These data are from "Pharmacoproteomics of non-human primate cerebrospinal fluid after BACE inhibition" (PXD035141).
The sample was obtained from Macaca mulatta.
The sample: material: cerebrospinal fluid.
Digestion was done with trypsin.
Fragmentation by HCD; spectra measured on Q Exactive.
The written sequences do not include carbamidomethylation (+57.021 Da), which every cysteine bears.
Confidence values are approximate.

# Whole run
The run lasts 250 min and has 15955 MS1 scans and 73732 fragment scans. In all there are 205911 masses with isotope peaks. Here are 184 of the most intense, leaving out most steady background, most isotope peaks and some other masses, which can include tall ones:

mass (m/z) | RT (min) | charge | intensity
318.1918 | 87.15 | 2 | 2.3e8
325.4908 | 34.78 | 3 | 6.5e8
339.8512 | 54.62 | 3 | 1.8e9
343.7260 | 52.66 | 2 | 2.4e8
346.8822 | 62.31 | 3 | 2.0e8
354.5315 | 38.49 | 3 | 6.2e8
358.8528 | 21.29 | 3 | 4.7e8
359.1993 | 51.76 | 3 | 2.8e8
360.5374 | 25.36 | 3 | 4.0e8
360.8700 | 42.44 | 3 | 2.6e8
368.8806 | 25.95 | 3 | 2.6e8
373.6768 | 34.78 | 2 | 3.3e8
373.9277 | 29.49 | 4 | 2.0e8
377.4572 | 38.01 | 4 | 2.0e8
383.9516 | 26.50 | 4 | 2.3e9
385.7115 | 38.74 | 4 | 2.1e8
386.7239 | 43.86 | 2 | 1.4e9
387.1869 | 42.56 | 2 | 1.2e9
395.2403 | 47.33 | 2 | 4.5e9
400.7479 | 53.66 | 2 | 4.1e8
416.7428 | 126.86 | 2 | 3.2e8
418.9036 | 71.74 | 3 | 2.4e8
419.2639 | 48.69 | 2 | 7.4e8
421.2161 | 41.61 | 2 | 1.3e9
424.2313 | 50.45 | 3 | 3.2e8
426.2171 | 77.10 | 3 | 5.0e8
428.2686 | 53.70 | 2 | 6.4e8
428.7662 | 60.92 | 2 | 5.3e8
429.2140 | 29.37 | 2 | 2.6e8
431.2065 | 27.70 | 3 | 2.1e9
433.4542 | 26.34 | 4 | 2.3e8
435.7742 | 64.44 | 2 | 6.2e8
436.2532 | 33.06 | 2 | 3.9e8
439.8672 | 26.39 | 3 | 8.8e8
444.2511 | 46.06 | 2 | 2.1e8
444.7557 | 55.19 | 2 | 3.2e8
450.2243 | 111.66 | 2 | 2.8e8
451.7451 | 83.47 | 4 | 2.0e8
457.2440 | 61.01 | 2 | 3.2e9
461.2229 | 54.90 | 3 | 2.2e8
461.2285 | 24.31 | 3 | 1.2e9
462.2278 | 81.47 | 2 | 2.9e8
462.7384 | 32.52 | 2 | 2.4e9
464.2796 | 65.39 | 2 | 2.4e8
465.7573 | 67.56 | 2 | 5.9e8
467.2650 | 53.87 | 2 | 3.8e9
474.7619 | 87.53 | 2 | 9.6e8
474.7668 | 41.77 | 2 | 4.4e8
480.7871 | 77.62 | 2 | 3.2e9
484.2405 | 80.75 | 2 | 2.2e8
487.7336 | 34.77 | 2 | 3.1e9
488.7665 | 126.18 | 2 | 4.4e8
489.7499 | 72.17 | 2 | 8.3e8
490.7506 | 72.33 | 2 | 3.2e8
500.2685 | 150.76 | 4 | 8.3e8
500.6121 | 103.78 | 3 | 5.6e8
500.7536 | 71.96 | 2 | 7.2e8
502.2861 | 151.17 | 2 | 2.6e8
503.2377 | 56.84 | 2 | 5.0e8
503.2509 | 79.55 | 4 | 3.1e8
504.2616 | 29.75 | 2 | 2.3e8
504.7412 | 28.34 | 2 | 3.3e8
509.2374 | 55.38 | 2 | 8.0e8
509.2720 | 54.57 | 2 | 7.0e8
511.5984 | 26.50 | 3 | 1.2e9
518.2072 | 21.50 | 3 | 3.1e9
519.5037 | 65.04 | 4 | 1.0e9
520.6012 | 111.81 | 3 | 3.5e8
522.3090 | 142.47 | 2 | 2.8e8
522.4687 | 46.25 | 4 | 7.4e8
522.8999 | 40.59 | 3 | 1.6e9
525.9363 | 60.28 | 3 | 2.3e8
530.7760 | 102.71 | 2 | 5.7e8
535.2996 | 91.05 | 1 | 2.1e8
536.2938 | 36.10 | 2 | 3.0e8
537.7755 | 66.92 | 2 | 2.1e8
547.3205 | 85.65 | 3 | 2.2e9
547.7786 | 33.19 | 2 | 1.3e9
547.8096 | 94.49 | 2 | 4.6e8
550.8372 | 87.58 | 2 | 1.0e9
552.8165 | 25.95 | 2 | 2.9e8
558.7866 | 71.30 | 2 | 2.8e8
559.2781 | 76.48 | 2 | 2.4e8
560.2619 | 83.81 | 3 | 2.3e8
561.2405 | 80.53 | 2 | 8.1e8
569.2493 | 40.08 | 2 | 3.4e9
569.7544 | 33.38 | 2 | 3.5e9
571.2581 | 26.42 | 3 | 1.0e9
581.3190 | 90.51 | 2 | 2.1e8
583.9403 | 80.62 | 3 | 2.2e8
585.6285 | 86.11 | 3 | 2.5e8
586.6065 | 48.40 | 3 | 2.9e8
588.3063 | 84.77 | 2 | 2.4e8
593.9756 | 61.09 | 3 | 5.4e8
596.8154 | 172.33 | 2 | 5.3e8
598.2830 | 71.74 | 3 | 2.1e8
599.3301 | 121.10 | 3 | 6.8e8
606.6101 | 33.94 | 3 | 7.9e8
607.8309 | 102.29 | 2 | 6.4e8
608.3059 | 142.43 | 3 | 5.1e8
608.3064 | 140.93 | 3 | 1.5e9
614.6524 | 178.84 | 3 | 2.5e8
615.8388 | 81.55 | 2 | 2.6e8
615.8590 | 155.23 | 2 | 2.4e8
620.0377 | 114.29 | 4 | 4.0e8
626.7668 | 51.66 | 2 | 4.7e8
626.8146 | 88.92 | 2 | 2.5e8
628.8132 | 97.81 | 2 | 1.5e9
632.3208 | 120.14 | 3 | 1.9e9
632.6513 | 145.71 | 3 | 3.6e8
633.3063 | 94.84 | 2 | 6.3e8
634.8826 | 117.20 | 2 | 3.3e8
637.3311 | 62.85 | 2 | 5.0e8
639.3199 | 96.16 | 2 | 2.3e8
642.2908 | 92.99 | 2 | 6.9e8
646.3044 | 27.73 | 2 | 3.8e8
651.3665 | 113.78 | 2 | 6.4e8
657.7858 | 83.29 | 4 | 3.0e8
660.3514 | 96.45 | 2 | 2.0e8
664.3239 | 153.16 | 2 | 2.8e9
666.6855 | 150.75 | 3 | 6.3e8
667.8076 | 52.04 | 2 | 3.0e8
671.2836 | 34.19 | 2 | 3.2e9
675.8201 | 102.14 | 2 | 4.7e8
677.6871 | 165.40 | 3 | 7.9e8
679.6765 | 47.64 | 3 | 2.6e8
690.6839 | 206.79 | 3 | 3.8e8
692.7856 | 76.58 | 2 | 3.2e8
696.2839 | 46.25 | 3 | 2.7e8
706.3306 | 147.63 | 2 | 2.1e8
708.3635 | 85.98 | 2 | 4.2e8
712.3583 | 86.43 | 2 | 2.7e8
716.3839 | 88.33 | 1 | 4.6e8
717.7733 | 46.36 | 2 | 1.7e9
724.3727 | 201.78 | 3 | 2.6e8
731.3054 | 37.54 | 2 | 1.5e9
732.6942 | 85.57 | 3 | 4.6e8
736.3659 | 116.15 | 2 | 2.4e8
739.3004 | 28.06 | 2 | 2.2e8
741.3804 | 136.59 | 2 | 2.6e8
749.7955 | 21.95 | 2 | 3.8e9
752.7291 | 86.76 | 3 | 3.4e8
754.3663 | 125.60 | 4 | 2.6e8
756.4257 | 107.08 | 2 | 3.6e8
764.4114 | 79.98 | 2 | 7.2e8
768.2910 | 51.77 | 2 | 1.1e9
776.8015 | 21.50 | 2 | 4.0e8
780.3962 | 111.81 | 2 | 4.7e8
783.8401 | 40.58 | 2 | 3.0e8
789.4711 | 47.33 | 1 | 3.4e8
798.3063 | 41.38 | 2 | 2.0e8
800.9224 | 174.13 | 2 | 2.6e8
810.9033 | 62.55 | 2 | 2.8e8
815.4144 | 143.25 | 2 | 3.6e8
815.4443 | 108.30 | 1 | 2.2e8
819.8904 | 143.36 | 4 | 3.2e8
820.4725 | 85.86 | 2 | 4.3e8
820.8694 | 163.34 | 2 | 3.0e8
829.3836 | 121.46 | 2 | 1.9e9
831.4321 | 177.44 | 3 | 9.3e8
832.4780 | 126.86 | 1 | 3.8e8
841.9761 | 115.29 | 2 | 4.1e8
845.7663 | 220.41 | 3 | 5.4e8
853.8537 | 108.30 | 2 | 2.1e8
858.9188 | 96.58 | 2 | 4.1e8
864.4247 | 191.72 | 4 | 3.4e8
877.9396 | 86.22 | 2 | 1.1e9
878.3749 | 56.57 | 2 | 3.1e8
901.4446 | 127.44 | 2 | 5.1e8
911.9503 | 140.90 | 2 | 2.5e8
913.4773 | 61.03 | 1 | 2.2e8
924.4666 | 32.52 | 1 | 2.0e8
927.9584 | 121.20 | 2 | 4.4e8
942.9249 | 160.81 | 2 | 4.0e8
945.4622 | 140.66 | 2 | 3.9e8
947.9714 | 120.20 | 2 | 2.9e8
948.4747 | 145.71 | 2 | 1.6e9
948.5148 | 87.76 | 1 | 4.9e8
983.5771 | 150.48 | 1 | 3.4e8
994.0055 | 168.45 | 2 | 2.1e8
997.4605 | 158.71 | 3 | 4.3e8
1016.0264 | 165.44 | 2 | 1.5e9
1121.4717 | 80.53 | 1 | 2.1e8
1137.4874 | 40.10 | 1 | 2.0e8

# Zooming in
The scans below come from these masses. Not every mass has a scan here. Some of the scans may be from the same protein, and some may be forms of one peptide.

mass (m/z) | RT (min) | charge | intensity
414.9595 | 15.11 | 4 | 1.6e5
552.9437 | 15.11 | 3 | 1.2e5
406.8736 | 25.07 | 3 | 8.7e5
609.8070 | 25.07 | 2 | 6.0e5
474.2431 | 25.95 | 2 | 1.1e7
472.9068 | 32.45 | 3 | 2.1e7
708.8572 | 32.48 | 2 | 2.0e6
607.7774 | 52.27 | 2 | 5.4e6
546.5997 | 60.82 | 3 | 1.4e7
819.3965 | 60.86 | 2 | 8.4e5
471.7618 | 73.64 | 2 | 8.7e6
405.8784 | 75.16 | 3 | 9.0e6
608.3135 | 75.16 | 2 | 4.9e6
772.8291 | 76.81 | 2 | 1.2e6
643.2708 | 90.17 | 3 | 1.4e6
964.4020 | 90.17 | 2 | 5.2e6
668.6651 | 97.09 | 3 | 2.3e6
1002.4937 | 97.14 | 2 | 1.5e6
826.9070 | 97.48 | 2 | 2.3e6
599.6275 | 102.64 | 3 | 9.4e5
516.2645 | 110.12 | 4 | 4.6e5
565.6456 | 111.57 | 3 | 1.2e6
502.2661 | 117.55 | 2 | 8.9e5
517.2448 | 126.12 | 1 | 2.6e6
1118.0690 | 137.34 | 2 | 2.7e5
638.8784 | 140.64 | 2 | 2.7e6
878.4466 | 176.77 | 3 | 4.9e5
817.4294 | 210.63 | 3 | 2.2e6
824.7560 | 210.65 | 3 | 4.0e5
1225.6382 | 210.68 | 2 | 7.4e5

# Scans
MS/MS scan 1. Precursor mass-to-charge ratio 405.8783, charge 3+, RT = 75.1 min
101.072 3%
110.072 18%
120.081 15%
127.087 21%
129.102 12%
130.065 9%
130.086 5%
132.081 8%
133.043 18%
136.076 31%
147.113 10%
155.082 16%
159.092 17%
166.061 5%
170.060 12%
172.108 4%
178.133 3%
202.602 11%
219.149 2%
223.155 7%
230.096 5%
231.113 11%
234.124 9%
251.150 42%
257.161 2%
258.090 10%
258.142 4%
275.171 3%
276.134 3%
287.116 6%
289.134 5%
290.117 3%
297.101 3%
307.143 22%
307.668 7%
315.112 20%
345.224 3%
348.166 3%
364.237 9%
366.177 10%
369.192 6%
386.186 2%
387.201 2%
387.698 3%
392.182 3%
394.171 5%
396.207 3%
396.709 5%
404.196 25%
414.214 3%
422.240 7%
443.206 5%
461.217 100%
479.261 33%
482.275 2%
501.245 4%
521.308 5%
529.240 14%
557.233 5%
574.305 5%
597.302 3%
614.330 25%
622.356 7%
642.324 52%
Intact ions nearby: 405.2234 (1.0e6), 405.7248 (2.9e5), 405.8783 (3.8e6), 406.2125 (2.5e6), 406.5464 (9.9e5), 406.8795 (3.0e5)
Candidate sequences: {"LHLDYIGPCK": 0.99}
Fragment matches:
imm(H)	110.072
GP-CO internal	127.087
y1-H2O	129.102
y1-NH3	130.086
imm(C(cam))	133.043
imm(Y)	136.076
y1	147.113
GP internal	155.082
y3(2+)	202.602
a2	223.155
PC-CO internal	230.096
y4(2+)	231.113
b2	251.150
PC internal	258.090
y2-H2O	289.134
y2-NH3	290.117
y2	307.143
GPC internal	315.112
b3	364.237
HLD internal	366.177
y3-H2O	386.186
LDY internal	392.182
y3	404.196
y4-H2O	443.206
y4	461.217
b4	479.261
HLDY internal	529.240
y5	574.305
a5	614.330
b5	642.324

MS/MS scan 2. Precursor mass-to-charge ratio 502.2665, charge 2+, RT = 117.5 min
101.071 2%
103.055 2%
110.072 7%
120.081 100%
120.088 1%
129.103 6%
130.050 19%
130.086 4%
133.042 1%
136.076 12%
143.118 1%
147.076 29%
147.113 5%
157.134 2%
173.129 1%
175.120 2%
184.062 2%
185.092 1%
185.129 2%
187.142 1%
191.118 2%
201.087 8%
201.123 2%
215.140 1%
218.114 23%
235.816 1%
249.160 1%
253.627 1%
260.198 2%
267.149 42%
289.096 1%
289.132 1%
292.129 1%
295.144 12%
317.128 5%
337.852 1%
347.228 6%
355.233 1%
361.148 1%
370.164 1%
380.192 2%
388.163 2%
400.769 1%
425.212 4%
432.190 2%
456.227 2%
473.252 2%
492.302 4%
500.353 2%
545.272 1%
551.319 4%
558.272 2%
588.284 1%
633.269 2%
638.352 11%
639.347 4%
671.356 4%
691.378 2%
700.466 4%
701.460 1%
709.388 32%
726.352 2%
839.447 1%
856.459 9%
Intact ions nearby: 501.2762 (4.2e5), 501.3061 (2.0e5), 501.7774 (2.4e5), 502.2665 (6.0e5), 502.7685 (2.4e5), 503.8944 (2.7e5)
Candidate sequences: {"FFASGFSLK": 0.99}
Fragment matches:
imm(F)	120.081
y1-H2O	129.103
y1-NH3	130.086
y1	147.113
SL-CO internal	173.129
SL internal	201.123
y2	260.198
a2	267.149
SGF internal	292.129
b2	295.144
y3	347.228
y5	551.319
y6	638.352
y7-H2O	691.378
y7	709.388
y8	856.459

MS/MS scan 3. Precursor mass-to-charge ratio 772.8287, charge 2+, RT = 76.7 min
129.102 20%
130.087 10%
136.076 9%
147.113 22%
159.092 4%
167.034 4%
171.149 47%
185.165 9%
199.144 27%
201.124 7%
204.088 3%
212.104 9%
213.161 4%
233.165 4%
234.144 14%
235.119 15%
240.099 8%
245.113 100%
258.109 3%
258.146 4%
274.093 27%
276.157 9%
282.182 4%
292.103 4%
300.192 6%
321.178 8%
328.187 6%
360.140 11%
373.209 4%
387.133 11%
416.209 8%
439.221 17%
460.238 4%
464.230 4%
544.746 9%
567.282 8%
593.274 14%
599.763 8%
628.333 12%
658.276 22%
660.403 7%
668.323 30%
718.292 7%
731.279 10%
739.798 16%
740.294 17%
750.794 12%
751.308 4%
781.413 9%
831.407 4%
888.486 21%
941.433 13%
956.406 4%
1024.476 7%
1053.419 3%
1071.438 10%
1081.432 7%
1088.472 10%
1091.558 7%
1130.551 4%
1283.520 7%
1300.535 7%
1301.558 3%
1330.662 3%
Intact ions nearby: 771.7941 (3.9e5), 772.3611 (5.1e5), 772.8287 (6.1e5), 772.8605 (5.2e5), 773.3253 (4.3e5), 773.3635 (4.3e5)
Candidate sequences: {"(carb)-SVPHFSDEDKDPE": 0.40}
Fragment matches:
b2-H2O	212.104
y2	245.113
y3	360.140
b4	464.230
y11(2+)	658.276
y9	1081.432
b11-NH3	1283.520
b11	1300.535

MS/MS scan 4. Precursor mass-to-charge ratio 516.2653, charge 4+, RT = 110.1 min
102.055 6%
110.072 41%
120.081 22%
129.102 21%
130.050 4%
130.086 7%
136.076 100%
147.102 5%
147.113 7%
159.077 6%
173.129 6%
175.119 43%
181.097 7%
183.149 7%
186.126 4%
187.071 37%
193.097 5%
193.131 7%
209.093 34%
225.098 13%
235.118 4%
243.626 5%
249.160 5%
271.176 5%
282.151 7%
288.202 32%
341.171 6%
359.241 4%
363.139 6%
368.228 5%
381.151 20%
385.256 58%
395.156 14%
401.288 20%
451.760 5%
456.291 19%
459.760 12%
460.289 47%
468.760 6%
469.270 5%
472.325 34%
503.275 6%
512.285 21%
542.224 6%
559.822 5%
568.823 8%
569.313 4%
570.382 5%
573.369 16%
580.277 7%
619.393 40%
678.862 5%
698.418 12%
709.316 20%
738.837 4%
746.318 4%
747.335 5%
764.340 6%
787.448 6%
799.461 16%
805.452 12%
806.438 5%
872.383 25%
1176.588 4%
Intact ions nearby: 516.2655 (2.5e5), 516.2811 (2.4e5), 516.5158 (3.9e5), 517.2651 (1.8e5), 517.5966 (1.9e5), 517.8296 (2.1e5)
Candidate sequences: {"DQHPIDGYLSHTELAPLR": 0.99}
Fragment matches:
imm(E)	102.055
imm(H)	110.072
imm(Y)	136.076
y1	175.119
y3(2+)	193.131
SH internal	225.098
HP internal	235.118
y2-NH3	271.176
y2	288.202
b3-H2O	363.139
y3-NH3	368.228
b3	381.151
y3	385.256
y4	456.291
y8-H2O(2+)	459.760
y8(2+)	468.760
y9-H2O(2+)	503.275
y9(2+)	512.285
y10-H2O(2+)	559.822
y10(2+)	568.823
y12(2+)	678.862
y6	698.418
b7-NH3	746.318
b13(2+)	747.335
y7	799.461

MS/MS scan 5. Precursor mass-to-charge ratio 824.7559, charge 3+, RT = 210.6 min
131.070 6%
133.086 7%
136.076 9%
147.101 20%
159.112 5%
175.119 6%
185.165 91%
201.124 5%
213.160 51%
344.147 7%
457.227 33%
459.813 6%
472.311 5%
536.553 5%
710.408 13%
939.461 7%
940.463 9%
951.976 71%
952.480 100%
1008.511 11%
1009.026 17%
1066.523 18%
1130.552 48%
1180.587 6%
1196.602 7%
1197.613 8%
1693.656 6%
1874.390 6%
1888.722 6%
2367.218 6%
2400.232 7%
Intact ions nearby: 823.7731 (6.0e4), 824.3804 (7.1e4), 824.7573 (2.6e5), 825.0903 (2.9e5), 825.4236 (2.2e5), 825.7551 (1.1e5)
Candidate sequences: not identified

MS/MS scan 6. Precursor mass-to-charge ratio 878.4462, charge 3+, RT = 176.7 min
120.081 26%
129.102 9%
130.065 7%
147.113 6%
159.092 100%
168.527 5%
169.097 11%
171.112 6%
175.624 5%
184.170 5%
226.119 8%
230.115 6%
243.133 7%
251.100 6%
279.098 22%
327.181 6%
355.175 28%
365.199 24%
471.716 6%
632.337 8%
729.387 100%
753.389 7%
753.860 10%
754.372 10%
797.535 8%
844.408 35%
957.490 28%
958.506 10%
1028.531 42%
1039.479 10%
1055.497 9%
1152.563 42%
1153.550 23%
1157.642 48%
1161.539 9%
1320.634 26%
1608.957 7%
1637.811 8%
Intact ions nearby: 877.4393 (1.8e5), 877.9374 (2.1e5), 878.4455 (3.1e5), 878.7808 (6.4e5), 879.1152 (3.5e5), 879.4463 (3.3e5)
Candidate sequences: {"DYIEFNKEIPAWVALDPAAQNTK": 0.99}
Fragment matches:
imm(F)	120.081
y1-H2O	129.102
y1	147.113
imm(W)	159.092
PA internal	169.097
VA internal	171.112
IE internal	243.133
a2	251.100
b2	279.098
PAW internal	355.175
y7(2+)	365.199
y6	632.337
y7	729.387
b12(2+)	753.860
y8	844.408
y9	957.490
y10	1028.531
b8	1039.479
b9	1152.563
b11	1320.634

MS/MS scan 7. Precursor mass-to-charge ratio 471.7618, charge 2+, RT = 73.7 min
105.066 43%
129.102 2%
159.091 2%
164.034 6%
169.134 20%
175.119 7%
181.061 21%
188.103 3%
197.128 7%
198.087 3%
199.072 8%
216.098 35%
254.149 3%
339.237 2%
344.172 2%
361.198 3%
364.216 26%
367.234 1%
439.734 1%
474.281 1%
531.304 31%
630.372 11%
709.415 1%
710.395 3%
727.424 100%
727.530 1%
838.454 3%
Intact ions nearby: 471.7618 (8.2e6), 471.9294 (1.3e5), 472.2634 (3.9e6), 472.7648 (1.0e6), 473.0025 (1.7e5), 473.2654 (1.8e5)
Candidate sequences: {"SQPVGLWR": 0.99}
Fragment matches:
imm(W)	159.091
PV-CO internal	169.134
y1	175.119
a2	188.103
PV internal	197.128
b2-H2O	198.087
b2-NH3	199.072
b2	216.098
PVG internal	254.149
y2-NH3	344.172
y2	361.198
y6(2+)	364.216
PVGL internal	367.234
y3	474.281
y4	531.304
y5	630.372
y6-NH3	710.395
y6	727.424
y7-NH3	838.454

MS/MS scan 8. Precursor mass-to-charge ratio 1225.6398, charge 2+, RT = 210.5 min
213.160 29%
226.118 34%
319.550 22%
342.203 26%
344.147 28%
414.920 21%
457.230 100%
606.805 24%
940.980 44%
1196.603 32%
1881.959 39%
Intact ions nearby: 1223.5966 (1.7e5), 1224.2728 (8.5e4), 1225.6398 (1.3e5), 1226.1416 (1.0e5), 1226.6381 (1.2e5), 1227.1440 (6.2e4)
Candidate sequences: {"LVEDIPQFQALGSLNDLQFFR": 0.90}
Fragment matches:
b2	213.160
PQ internal	226.118
b3	342.203
VED internal	344.147
b4	457.230
y16(2+)	940.980
y10	1196.603

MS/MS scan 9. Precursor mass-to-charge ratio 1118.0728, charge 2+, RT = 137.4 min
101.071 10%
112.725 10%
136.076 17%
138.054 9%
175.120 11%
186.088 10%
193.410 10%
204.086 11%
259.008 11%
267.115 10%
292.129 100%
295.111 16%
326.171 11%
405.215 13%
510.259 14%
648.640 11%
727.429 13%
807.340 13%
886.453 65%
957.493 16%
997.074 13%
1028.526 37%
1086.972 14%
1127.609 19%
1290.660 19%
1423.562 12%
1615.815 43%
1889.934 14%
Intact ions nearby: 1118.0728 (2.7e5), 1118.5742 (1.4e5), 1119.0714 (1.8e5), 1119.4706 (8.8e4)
Candidate sequences: {"YQISQPEVYVAAPGESLEVR": 0.90}
Fragment matches:
imm(Q)	101.071
imm(Y)	136.076
y1	175.120
b2	292.129
PEV internal	326.171
b3	405.215
y8	886.453
y9	957.493
y10	1028.526
y11	1127.609
y12	1290.660
y15	1615.815

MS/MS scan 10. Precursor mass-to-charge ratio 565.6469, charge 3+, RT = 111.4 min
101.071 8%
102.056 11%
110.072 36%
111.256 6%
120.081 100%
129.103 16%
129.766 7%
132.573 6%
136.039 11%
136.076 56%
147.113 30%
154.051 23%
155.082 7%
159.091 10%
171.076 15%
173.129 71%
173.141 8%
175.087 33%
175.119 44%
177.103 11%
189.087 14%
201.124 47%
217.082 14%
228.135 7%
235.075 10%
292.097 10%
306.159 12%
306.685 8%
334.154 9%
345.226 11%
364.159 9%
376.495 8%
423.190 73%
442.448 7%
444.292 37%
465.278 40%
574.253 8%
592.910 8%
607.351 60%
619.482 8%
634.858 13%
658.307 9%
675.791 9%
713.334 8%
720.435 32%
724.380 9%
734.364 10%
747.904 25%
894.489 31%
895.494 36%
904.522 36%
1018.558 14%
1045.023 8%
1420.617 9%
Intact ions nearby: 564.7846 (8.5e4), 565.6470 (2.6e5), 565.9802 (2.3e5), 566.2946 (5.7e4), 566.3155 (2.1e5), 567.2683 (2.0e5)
Candidate sequences: {"LSPEHLNPSIYVGLR": 0.99}
Fragment matches:
imm(E)	102.056
imm(H)	110.072
imm(Y)	136.076
a2	173.129
y1	175.119
b2	201.124
LN internal	228.135
y3	345.226
PEH internal	364.159
y4	444.292
y5	607.351
y11(2+)	634.858
y6	720.435
y13(2+)	747.904
y8	904.522
y9	1018.558

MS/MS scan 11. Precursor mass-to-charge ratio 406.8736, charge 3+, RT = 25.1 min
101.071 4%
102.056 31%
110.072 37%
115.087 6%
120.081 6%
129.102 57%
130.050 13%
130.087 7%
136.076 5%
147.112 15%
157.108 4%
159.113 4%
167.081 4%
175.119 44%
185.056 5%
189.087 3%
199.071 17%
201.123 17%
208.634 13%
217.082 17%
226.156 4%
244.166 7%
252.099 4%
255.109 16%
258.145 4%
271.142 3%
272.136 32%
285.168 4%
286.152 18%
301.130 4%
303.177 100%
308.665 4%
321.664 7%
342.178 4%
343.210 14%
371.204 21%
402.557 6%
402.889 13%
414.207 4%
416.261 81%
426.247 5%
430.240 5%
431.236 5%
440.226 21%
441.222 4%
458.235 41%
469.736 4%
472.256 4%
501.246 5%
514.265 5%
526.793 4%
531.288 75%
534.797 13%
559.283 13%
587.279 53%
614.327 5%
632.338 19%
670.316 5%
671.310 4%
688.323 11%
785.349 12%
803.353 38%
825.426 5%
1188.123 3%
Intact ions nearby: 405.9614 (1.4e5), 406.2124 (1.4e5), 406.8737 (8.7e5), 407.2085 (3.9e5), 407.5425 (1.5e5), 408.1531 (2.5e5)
Candidate sequences: {"DRVSETDIQR": 0.99}
Fragment matches:
imm(Q)	101.071
imm(E)	102.056
y1-H2O	157.108
y1	175.119
SE-CO internal	189.087
SE-H2O internal	199.071
y3(2+)	208.634
SE internal	217.082
b2-NH3	255.109
b2	272.136
y2-H2O	285.168
y2-NH3	286.152
y2	303.177
a3	343.210
b3	371.204
y3	416.261
a4	430.240
b4-H2O	440.226
b4	458.235
y4-NH3	514.265
y4	531.288
a5	559.283
b5	587.279
y5-H2O	614.327
y5	632.338
b6-H2O	670.316
b6	688.323
b7-H2O	785.349
b7	803.353

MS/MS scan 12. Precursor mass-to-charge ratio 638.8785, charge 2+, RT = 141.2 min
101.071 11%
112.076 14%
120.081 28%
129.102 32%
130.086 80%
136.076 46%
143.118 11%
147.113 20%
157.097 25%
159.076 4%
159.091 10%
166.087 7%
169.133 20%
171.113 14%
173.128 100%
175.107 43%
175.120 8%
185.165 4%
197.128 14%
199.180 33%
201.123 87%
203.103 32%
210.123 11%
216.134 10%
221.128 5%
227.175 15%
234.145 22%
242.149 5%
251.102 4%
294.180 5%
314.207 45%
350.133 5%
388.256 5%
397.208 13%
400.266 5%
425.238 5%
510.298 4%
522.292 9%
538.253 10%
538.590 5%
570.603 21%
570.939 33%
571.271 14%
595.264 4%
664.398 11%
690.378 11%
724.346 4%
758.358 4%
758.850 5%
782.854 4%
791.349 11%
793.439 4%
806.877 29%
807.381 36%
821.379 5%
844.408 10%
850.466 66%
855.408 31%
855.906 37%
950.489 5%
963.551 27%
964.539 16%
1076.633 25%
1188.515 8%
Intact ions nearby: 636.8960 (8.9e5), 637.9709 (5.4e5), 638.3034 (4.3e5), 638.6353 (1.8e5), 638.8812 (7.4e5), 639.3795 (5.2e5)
Candidate sequences: {"TVLIGEYLQIK": 0.99}
Fragment matches:
imm(Q)	101.071
y1-H2O	129.102
y1-NH3	130.086
imm(Y)	136.076
IG-CO internal	143.118
y1	147.113
IG internal	171.113
a2	173.128
LI-CO internal	199.180
b2	201.123
LI internal	227.175
LQ internal	242.149
b3	314.207
GEY internal	350.133
y3	388.256
y5	664.398
y6	793.439
y7	850.466
y8	963.551
y9	1076.633

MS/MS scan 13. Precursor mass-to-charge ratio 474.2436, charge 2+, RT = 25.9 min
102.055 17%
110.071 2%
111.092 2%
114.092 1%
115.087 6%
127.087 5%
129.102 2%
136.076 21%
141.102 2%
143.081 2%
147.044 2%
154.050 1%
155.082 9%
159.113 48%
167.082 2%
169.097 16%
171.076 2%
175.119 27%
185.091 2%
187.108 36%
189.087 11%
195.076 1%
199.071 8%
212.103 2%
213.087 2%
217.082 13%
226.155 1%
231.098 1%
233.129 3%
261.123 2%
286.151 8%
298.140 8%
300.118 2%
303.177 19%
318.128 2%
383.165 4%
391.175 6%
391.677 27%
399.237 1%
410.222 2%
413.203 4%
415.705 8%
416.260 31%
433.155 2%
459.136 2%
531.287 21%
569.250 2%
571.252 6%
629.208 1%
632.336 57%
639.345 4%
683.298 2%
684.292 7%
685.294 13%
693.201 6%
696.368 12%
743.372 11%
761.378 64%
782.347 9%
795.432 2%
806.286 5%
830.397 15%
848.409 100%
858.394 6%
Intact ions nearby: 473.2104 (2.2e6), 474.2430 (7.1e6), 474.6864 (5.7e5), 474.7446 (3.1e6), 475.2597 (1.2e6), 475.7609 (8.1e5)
Relative to scan 11, this peptide measures about 271.13 Da lighter. Shared peaks include that scan's y1, y2, y3, y4 and y5. Shifted by that mass: that scan's b4 to 187.108 (b2 here).
Candidate sequences: {"VSETDIQR": 0.99}
Fragment matches:
imm(E)	102.055
a2	159.113
b2-H2O	169.097
y1	175.119
b2	187.108
SE-CO internal	189.087
SE-H2O internal	199.071
ET-H2O internal	213.087
SE internal	217.082
ET internal	231.098
y2-NH3	286.151
b3-H2O	298.140
SET-H2O internal	300.118
y2	303.177
SET internal	318.128
y3-NH3	399.237
y7-H2O(2+)	415.705
y3	416.260
SETD internal	433.155
y4	531.287
y5	632.336
y6-H2O	743.372
y6	761.378
y7-H2O	830.397
y7	848.409

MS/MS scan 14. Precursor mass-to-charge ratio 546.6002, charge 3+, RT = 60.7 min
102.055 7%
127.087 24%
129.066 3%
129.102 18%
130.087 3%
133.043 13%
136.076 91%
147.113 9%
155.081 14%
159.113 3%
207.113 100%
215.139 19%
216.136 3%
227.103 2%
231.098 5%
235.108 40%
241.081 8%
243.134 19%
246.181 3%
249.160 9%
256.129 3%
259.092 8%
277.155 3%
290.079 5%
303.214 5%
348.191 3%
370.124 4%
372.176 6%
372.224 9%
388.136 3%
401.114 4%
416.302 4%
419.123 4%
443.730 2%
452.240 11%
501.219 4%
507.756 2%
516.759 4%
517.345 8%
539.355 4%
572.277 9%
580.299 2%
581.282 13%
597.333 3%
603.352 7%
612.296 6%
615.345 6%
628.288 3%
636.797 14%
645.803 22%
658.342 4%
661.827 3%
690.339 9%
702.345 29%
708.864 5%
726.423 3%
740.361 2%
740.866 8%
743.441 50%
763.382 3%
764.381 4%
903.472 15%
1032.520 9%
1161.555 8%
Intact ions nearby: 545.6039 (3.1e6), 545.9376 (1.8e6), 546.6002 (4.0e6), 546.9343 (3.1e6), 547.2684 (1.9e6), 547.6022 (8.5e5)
Candidate sequences: {"AYLEEECPETLRK": 0.99}
Fragment matches:
imm(E)	102.055
y1-H2O	129.102
y1-NH3	130.087
imm(C(cam))	133.043
imm(Y)	136.076
y1	147.113
a2	207.113
TL internal	215.139
PE internal	227.103
ET internal	231.098
b2	235.108
EE-H2O internal	241.081
LE internal	243.134
YL-CO internal	249.160
EE internal	259.092
YL internal	277.155
EC internal	290.079
y2	303.214
b3	348.191
EEE-H2O internal	370.124
LEE internal	372.176
y6(2+)	372.224
EEE internal	388.136
EEC-H2O internal	401.114
y3	416.302
EEC internal	419.123
y7-NH3(2+)	443.730
y7(2+)	452.240
LEEE internal	501.219
y8-H2O(2+)	507.756
y8(2+)	516.759
y4	517.345
y9-H2O(2+)	572.277
y9(2+)	581.282
PETLR internal	597.333
y10-H2O(2+)	636.797
y10(2+)	645.803
y11(2+)	702.345
y6	743.441
y7	903.472
y8	1032.520
y9	1161.555

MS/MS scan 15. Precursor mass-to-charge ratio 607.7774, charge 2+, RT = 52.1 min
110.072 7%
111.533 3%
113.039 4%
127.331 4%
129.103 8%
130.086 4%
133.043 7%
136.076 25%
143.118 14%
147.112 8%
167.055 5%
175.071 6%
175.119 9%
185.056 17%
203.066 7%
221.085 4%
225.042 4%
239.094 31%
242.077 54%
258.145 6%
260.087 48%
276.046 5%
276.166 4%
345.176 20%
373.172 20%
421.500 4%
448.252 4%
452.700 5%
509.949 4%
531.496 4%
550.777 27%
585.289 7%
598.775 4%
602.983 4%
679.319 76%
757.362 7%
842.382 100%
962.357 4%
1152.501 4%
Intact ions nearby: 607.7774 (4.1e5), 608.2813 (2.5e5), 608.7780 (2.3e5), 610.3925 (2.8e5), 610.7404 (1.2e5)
Candidate sequences: {"DSGLYACTATR": 0.99}
Fragment matches:
imm(C(cam))	133.043
imm(Y)	136.076
a2	175.071
y1	175.119
b2-H2O	185.056
b2	203.066
b3-H2O	242.077
SGL internal	258.145
b3	260.087
y2	276.166
a4	345.176
b4	373.172
y4	448.252
p-H2O(2+)	598.775
y6	679.319
y7	842.382

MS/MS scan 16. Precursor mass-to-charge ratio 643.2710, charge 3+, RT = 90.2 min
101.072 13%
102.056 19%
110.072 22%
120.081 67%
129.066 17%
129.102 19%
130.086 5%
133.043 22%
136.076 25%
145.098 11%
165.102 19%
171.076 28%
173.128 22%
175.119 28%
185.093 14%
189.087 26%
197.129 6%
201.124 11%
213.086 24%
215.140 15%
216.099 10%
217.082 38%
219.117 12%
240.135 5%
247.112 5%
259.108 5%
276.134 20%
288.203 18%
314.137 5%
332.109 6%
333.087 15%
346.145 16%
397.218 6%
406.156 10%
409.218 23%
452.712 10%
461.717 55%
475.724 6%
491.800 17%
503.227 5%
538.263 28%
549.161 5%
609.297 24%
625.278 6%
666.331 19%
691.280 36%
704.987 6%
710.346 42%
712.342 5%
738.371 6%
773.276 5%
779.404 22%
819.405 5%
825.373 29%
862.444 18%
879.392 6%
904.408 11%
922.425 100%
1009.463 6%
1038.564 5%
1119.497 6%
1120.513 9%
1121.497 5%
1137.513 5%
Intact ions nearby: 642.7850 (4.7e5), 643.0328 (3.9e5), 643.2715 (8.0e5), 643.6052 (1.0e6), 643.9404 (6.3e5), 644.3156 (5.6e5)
Candidate sequences: {"TDDGCLENTPDTAEFSR": 0.99}
Fragment matches:
imm(E)	102.056
imm(F)	120.081
imm(C(cam))	133.043
y1	175.119
PD-CO internal	185.093
a2	189.087
PD internal	213.086
NT internal	216.099
b2	217.082
b3	332.109
DGC internal	333.087
y3	409.218
y8-H2O(2+)	452.712
y8(2+)	461.717
y4	538.263
b5	549.161
y5	609.297
y6	710.346
b7-H2O	773.276
y7	825.373
y8-H2O	904.408
y8	922.425
y10-H2O	1119.497
y10	1137.513

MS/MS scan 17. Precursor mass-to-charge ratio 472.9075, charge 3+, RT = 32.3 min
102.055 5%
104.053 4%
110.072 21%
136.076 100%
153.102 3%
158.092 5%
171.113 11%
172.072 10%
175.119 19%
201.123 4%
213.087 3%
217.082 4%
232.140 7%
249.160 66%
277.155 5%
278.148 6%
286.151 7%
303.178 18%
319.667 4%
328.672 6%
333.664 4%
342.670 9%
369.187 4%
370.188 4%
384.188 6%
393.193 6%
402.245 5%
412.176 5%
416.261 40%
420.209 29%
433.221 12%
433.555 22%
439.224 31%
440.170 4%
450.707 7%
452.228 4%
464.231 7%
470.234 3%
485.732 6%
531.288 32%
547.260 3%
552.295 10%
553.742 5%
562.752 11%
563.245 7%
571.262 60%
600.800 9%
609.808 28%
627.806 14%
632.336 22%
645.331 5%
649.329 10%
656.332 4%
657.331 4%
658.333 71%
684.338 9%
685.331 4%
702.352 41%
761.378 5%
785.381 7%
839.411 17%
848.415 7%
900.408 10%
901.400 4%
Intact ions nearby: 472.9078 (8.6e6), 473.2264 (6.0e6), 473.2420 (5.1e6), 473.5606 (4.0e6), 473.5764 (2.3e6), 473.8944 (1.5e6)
Against scan 11, this peptide measures about 198.10 Da heavier. The peaks in common include scan 11's y1, y2, y3, y4 and y5. Moved by the same mass: scan 11's b2 to 470.234 (b4 here), b4 to 656.332 (b6 here), b5 to 785.381 (b7 here).
Candidate sequences: {"TPDRVSETDIQR": 0.99}
Fragment matches:
imm(E)	102.055
y1-NH3	158.092
a2	171.113
y1	175.119
y2-NH3	286.151
y2	303.178
b6-H2O(2+)	319.667
b6(2+)	328.672
PDR internal	369.187
b7-H2O(2+)	384.188
b7(2+)	393.193
y3	416.261
y11(3+)	439.224
b4-H2O	452.228
b4	470.234
y4	531.288
y9(2+)	552.295
y10-H2O(2+)	600.800
y10(2+)	609.808
y5	632.336
y11-H2O(2+)	649.329
b6	656.332
y11(2+)	658.333
y6	761.378
b7	785.381
y7	848.415

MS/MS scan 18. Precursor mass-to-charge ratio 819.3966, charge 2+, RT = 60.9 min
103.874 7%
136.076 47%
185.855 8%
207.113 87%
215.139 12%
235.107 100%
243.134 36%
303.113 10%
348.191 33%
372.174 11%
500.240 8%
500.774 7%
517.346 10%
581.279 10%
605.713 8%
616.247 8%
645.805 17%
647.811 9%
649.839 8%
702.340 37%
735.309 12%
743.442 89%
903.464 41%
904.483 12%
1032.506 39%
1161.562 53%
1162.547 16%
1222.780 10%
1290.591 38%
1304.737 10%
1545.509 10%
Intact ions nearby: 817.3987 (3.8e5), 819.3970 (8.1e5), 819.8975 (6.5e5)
The same neutral mass as scan 14, at another charge and at about the same time. Recurring here: scan 14's y4, y6, y7, y8, y9, y9(2+), y10(2+) and y11(2+).
Candidate sequences: {"AYLEEECPETLRK": 0.99}
Fragment matches:
imm(Y)	136.076
a2	207.113
TL internal	215.139
b2	235.107
LE internal	243.134
b3	348.191
LEE internal	372.174
y4	517.346
y9(2+)	581.279
y10(2+)	645.805
y11(2+)	702.340
b6	735.309
y6	743.442
y7	903.464
y8	1032.506
y9	1161.562
y10	1290.591

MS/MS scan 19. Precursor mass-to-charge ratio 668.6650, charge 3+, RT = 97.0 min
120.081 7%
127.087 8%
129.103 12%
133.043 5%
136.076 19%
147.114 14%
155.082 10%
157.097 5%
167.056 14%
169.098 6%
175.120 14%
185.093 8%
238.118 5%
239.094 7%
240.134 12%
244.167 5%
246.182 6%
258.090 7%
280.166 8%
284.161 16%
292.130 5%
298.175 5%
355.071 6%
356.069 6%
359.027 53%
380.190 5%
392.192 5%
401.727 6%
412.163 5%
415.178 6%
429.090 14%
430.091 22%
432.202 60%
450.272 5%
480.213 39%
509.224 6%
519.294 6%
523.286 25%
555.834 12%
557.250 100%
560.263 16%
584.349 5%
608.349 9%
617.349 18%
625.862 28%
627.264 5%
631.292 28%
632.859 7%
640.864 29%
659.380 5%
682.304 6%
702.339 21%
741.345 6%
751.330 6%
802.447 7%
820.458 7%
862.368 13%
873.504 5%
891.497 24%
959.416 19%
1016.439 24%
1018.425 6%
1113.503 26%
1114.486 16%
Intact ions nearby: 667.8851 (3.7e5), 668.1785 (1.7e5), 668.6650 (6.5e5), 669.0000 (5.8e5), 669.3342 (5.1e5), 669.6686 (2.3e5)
Candidate sequences: {"SPVPAAPLSAPGPCAAQPCR": 0.99}
Fragment matches:
PG-CO internal	127.087
imm(C(cam))	133.043
PG internal	155.082
a2	157.097
PA internal	169.098
y1	175.120
b2	185.093
PAA internal	240.134
PC internal	258.090
PLS-H2O internal	280.166
b3	284.161
PLS internal	298.175
PGPC internal	412.163
y3-NH3	415.178
y3	432.202
PAAPL internal	450.272
y8(2+)	480.213
b6	523.286
y10(2+)	557.250
y4	560.263
y5	631.292
y6	702.339
y14(2+)	741.345
b9-H2O	802.447
b9	820.458
y7	862.368
b10	891.497
y8	959.416
y9	1016.439
y10	1113.503

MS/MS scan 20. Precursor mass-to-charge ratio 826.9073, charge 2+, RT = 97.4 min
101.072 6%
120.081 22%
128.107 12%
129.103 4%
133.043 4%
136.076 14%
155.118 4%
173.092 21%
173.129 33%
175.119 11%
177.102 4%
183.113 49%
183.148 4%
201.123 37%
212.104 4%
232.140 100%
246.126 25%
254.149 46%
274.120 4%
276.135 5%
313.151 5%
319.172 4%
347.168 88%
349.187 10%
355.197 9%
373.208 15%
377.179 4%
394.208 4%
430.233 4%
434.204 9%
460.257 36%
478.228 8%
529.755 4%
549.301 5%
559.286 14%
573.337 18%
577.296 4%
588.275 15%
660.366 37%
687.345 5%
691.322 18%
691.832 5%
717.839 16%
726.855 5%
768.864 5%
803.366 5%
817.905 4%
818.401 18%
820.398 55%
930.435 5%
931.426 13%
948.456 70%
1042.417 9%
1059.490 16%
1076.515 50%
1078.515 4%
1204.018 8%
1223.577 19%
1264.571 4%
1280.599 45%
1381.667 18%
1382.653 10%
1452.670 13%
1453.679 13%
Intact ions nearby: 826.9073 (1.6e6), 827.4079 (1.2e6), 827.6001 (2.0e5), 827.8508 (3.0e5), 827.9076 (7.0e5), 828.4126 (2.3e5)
Candidate sequences: {"VTATGFQQCSLIDGR": 0.99}
Fragment matches:
imm(Q)	101.072
imm(F)	120.081
imm(C(cam))	133.043
TA internal	173.092
a2	173.129
y1	175.119
b2-H2O	183.113
b2	201.123
y2	232.140
b3-H2O	254.149
FQ internal	276.135
y3	347.168
b4-H2O	355.197
b4	373.208
ATGF internal	377.179
b5	430.233
TGFQ internal	434.204
y4	460.257
y9-H2O(2+)	529.755
a6	549.301
b6-H2O	559.286
y5	573.337
b6	577.296
y6	660.366
b7-H2O	687.345
y12(2+)	691.322
y13-H2O(2+)	717.839
y13(2+)	726.855
y14-NH3(2+)	768.864
y7-NH3	803.366
p-H2O(2+)	817.905
p-NH3(2+)	818.401
y7	820.398
y8-H2O	930.435
y8-NH3	931.426
y8	948.456
y9-NH3	1059.490
y9	1076.515
y10	1223.577
y11	1280.599
y12	1381.667
y13	1452.670
y13 M+1	1453.679

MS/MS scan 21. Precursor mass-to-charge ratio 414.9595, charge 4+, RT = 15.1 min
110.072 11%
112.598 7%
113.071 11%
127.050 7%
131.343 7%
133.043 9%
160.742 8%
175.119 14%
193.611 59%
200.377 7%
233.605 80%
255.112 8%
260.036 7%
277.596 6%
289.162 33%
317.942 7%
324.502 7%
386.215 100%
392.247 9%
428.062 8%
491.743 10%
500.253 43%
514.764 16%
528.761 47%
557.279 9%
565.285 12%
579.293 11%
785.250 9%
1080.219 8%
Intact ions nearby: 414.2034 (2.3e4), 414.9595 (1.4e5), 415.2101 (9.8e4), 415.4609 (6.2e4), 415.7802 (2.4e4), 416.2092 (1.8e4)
Candidate sequences: {"RRLDASEGGGGTNPGGR": 0.90}
Fragment matches:
y1	175.119
y4(2+)	193.611
y3	289.162
y4	386.215
b10-NH3(2+)	491.743
y5	500.253
b11(2+)	528.761
b12(2+)	579.293

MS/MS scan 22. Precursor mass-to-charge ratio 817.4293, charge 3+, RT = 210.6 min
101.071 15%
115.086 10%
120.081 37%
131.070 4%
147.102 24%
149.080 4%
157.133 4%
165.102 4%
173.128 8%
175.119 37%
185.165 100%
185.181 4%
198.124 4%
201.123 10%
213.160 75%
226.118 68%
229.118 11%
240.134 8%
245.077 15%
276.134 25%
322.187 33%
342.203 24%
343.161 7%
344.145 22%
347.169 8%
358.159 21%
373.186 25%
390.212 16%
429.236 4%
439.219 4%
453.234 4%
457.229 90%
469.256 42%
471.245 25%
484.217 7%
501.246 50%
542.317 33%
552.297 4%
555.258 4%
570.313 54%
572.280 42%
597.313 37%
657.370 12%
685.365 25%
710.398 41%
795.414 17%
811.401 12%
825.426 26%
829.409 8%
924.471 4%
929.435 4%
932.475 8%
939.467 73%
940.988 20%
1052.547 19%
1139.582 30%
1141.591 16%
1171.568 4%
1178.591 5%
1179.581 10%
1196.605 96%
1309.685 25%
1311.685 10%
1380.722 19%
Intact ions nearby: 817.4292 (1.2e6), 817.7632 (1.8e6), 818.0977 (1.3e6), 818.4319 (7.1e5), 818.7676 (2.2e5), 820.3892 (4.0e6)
Same neutral mass as scan 8, in a different charge state and at about the same time. Recurring here: that scan's b2, b3, b4, y10 and y16(2+).
Candidate sequences: {"LVEDIPQFQALGSLNDLQFFR": 0.99}
Fragment matches:
imm(Q)	101.071
imm(F)	120.081
SL-CO internal	173.128
y1	175.119
a2	185.165
PQ-CO internal	198.124
SL internal	201.123
b2	213.160
PQ internal	226.118
VE internal	229.118
ED internal	245.077
QF internal	276.134
y2	322.187
b3	342.203
LND internal	343.161
VED internal	344.145
FQA internal	347.169
EDI internal	358.159
PQF internal	373.186
a4	429.236
b4-H2O	439.219
b4	457.229
y3	469.256
PQFQ internal	501.246
a5	542.317
b5-H2O	552.297
b5	570.313
PQFQA internal	572.280
y4	597.313
PQFQAL internal	685.365
y5	710.398
y6	825.426
y16-NH3(2+)	932.475
y7	939.467
y16(2+)	940.988
y8	1052.547
y9	1139.582
b10	1141.591
y10-H2O	1178.591
y10-NH3	1179.581
y10	1196.605
y11	1309.685
b12	1311.685
y12	1380.722

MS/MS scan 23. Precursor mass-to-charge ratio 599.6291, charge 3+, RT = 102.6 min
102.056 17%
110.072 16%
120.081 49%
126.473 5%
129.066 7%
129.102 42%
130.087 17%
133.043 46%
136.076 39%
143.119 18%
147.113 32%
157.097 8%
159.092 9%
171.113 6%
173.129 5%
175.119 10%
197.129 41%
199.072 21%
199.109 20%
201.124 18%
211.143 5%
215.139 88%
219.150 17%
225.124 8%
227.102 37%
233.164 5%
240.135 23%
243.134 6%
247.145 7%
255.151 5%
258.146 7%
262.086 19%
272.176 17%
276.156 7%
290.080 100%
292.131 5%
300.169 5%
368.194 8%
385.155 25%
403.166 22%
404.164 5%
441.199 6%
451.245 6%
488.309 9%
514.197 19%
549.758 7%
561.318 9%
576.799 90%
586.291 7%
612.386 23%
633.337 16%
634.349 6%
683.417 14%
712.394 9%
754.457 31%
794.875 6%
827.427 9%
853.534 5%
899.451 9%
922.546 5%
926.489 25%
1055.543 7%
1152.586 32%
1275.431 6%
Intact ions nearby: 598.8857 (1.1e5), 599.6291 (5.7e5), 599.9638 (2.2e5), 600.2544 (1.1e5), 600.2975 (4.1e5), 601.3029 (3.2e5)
Candidate sequences: {"EICEIPEVDSHLVEK": 0.99}
Fragment matches:
a1	102.056
imm(H)	110.072
y1-H2O	129.102
y1-NH3	130.087
imm(C(cam))	133.043
y1	147.113
a2	215.139
b2-H2O	225.124
b2	243.134
y2-H2O	258.146
y2	276.156
b3-H2O	385.155
b3	403.166
PEVD internal	441.199
y4	488.309
b4-H2O	514.197
y10(2+)	576.799
y11(2+)	633.337
y6	712.394
y7	827.427
y8	926.489
y9	1055.543
y10	1152.586

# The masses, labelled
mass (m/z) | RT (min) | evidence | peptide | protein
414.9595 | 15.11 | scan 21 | RRLDASEGGGGTNPGGR | PCDH7
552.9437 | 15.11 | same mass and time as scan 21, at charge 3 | RRLDASEGGGGTNPGGR | PCDH7
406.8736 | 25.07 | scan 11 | DRVSETDIQR | SCG5
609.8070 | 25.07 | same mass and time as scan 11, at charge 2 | DRVSETDIQR | SCG5
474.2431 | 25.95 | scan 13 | VSETDIQR | SCG5
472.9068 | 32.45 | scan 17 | TPDRVSETDIQR | SCG5
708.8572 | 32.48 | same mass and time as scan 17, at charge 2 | TPDRVSETDIQR | SCG5
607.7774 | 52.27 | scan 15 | DSGLYACTATR | Fibroblast growth factor receptor (A0A8J8Y1Y1)
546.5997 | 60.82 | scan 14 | AYLEEECPETLRK | AZGP1
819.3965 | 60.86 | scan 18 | AYLEEECPETLRK | AZGP1
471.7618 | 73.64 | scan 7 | SQPVGLWR | AZGP1
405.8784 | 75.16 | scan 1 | LHLDYIGPCK | SPARC
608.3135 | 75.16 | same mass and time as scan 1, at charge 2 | LHLDYIGPCK | SPARC
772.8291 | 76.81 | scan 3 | (carb)-SVPHFSDEDKDPE (only a guess) | SCG5, if the peptide is right
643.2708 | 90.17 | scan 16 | TDDGCLENTPDTAEFSR | a variant or close relative of SCG5
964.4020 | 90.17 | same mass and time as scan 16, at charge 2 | TDDGCLENTPDTAEFSR | a variant or close relative of SCG5
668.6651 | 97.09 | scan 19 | SPVPAAPLSAPGPCAAQPCR | DNER
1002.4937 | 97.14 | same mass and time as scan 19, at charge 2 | SPVPAAPLSAPGPCAAQPCR | DNER
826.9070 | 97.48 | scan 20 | VTATGFQQCSLIDGR | DNER
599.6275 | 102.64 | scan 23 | EICEIPEVDSHLVEK | TCN2
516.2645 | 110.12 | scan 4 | DQHPIDGYLSHTELAPLR | SPARC
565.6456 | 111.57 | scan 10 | LSPEHLNPSIYVGLR | TCN2
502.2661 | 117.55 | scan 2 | FFASGFSLK | VMO1
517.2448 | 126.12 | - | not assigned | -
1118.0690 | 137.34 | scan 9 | YQISQPEVYVAAPGESLEVR | Fibroblast growth factor receptor (A0A8J8Y1Y1)
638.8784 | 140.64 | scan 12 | TVLIGEYLQIK | Fibroblast growth factor receptor (A0A8J8Y1Y1)
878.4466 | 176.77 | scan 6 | DYIEFNKEIPAWVALDPAAQNTK | AZGP1
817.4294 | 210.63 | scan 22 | LVEDIPQFQALGSLNDLQFFR | AZGP1
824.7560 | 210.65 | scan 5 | not assigned | -
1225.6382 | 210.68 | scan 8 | LVEDIPQFQALGSLNDLQFFR | AZGP1

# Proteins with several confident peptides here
- Scans 1 and 4: 2 peptides of SPARC (SPARC, A0A5F7ZD81). These scans cover residues 181-190 and 279-296 of its 343 residues.
- Scans 6, 7, 8, 14, 18 and 22: 4 peptides of Zinc-alpha-2-glycoprotein (AZGP1, F6YWS9). These scans cover residues 40-60, 68-75, 143-165 and 180-192 of its 322 residues.
- Scans 9, 12 and 15: 3 peptides of Fibroblast growth factor receptor (EGK_20127, A0A8J8Y1Y1). These scans cover residues 61-80, 104-114 and 120-130 of its 841 residues.
- Scans 10 and 23: 2 peptides of Transcobalamin-2 (TCN2, F7G1U8). These scans cover residues 19-33 and 45-59 of its 427 residues.
- Scans 11, 13, 16 and 17: 4 peptides of Neuroendocrine protein 7B2 (SCG5, I0FU81) or of its close relatives. Scan 3 may belong here too.
- Scans 19 and 20: 2 peptides of Delta/notch like EGF repeat containing (DNER, F6UXR7). These scans cover residues 35-54 and 242-256 of its 737 residues.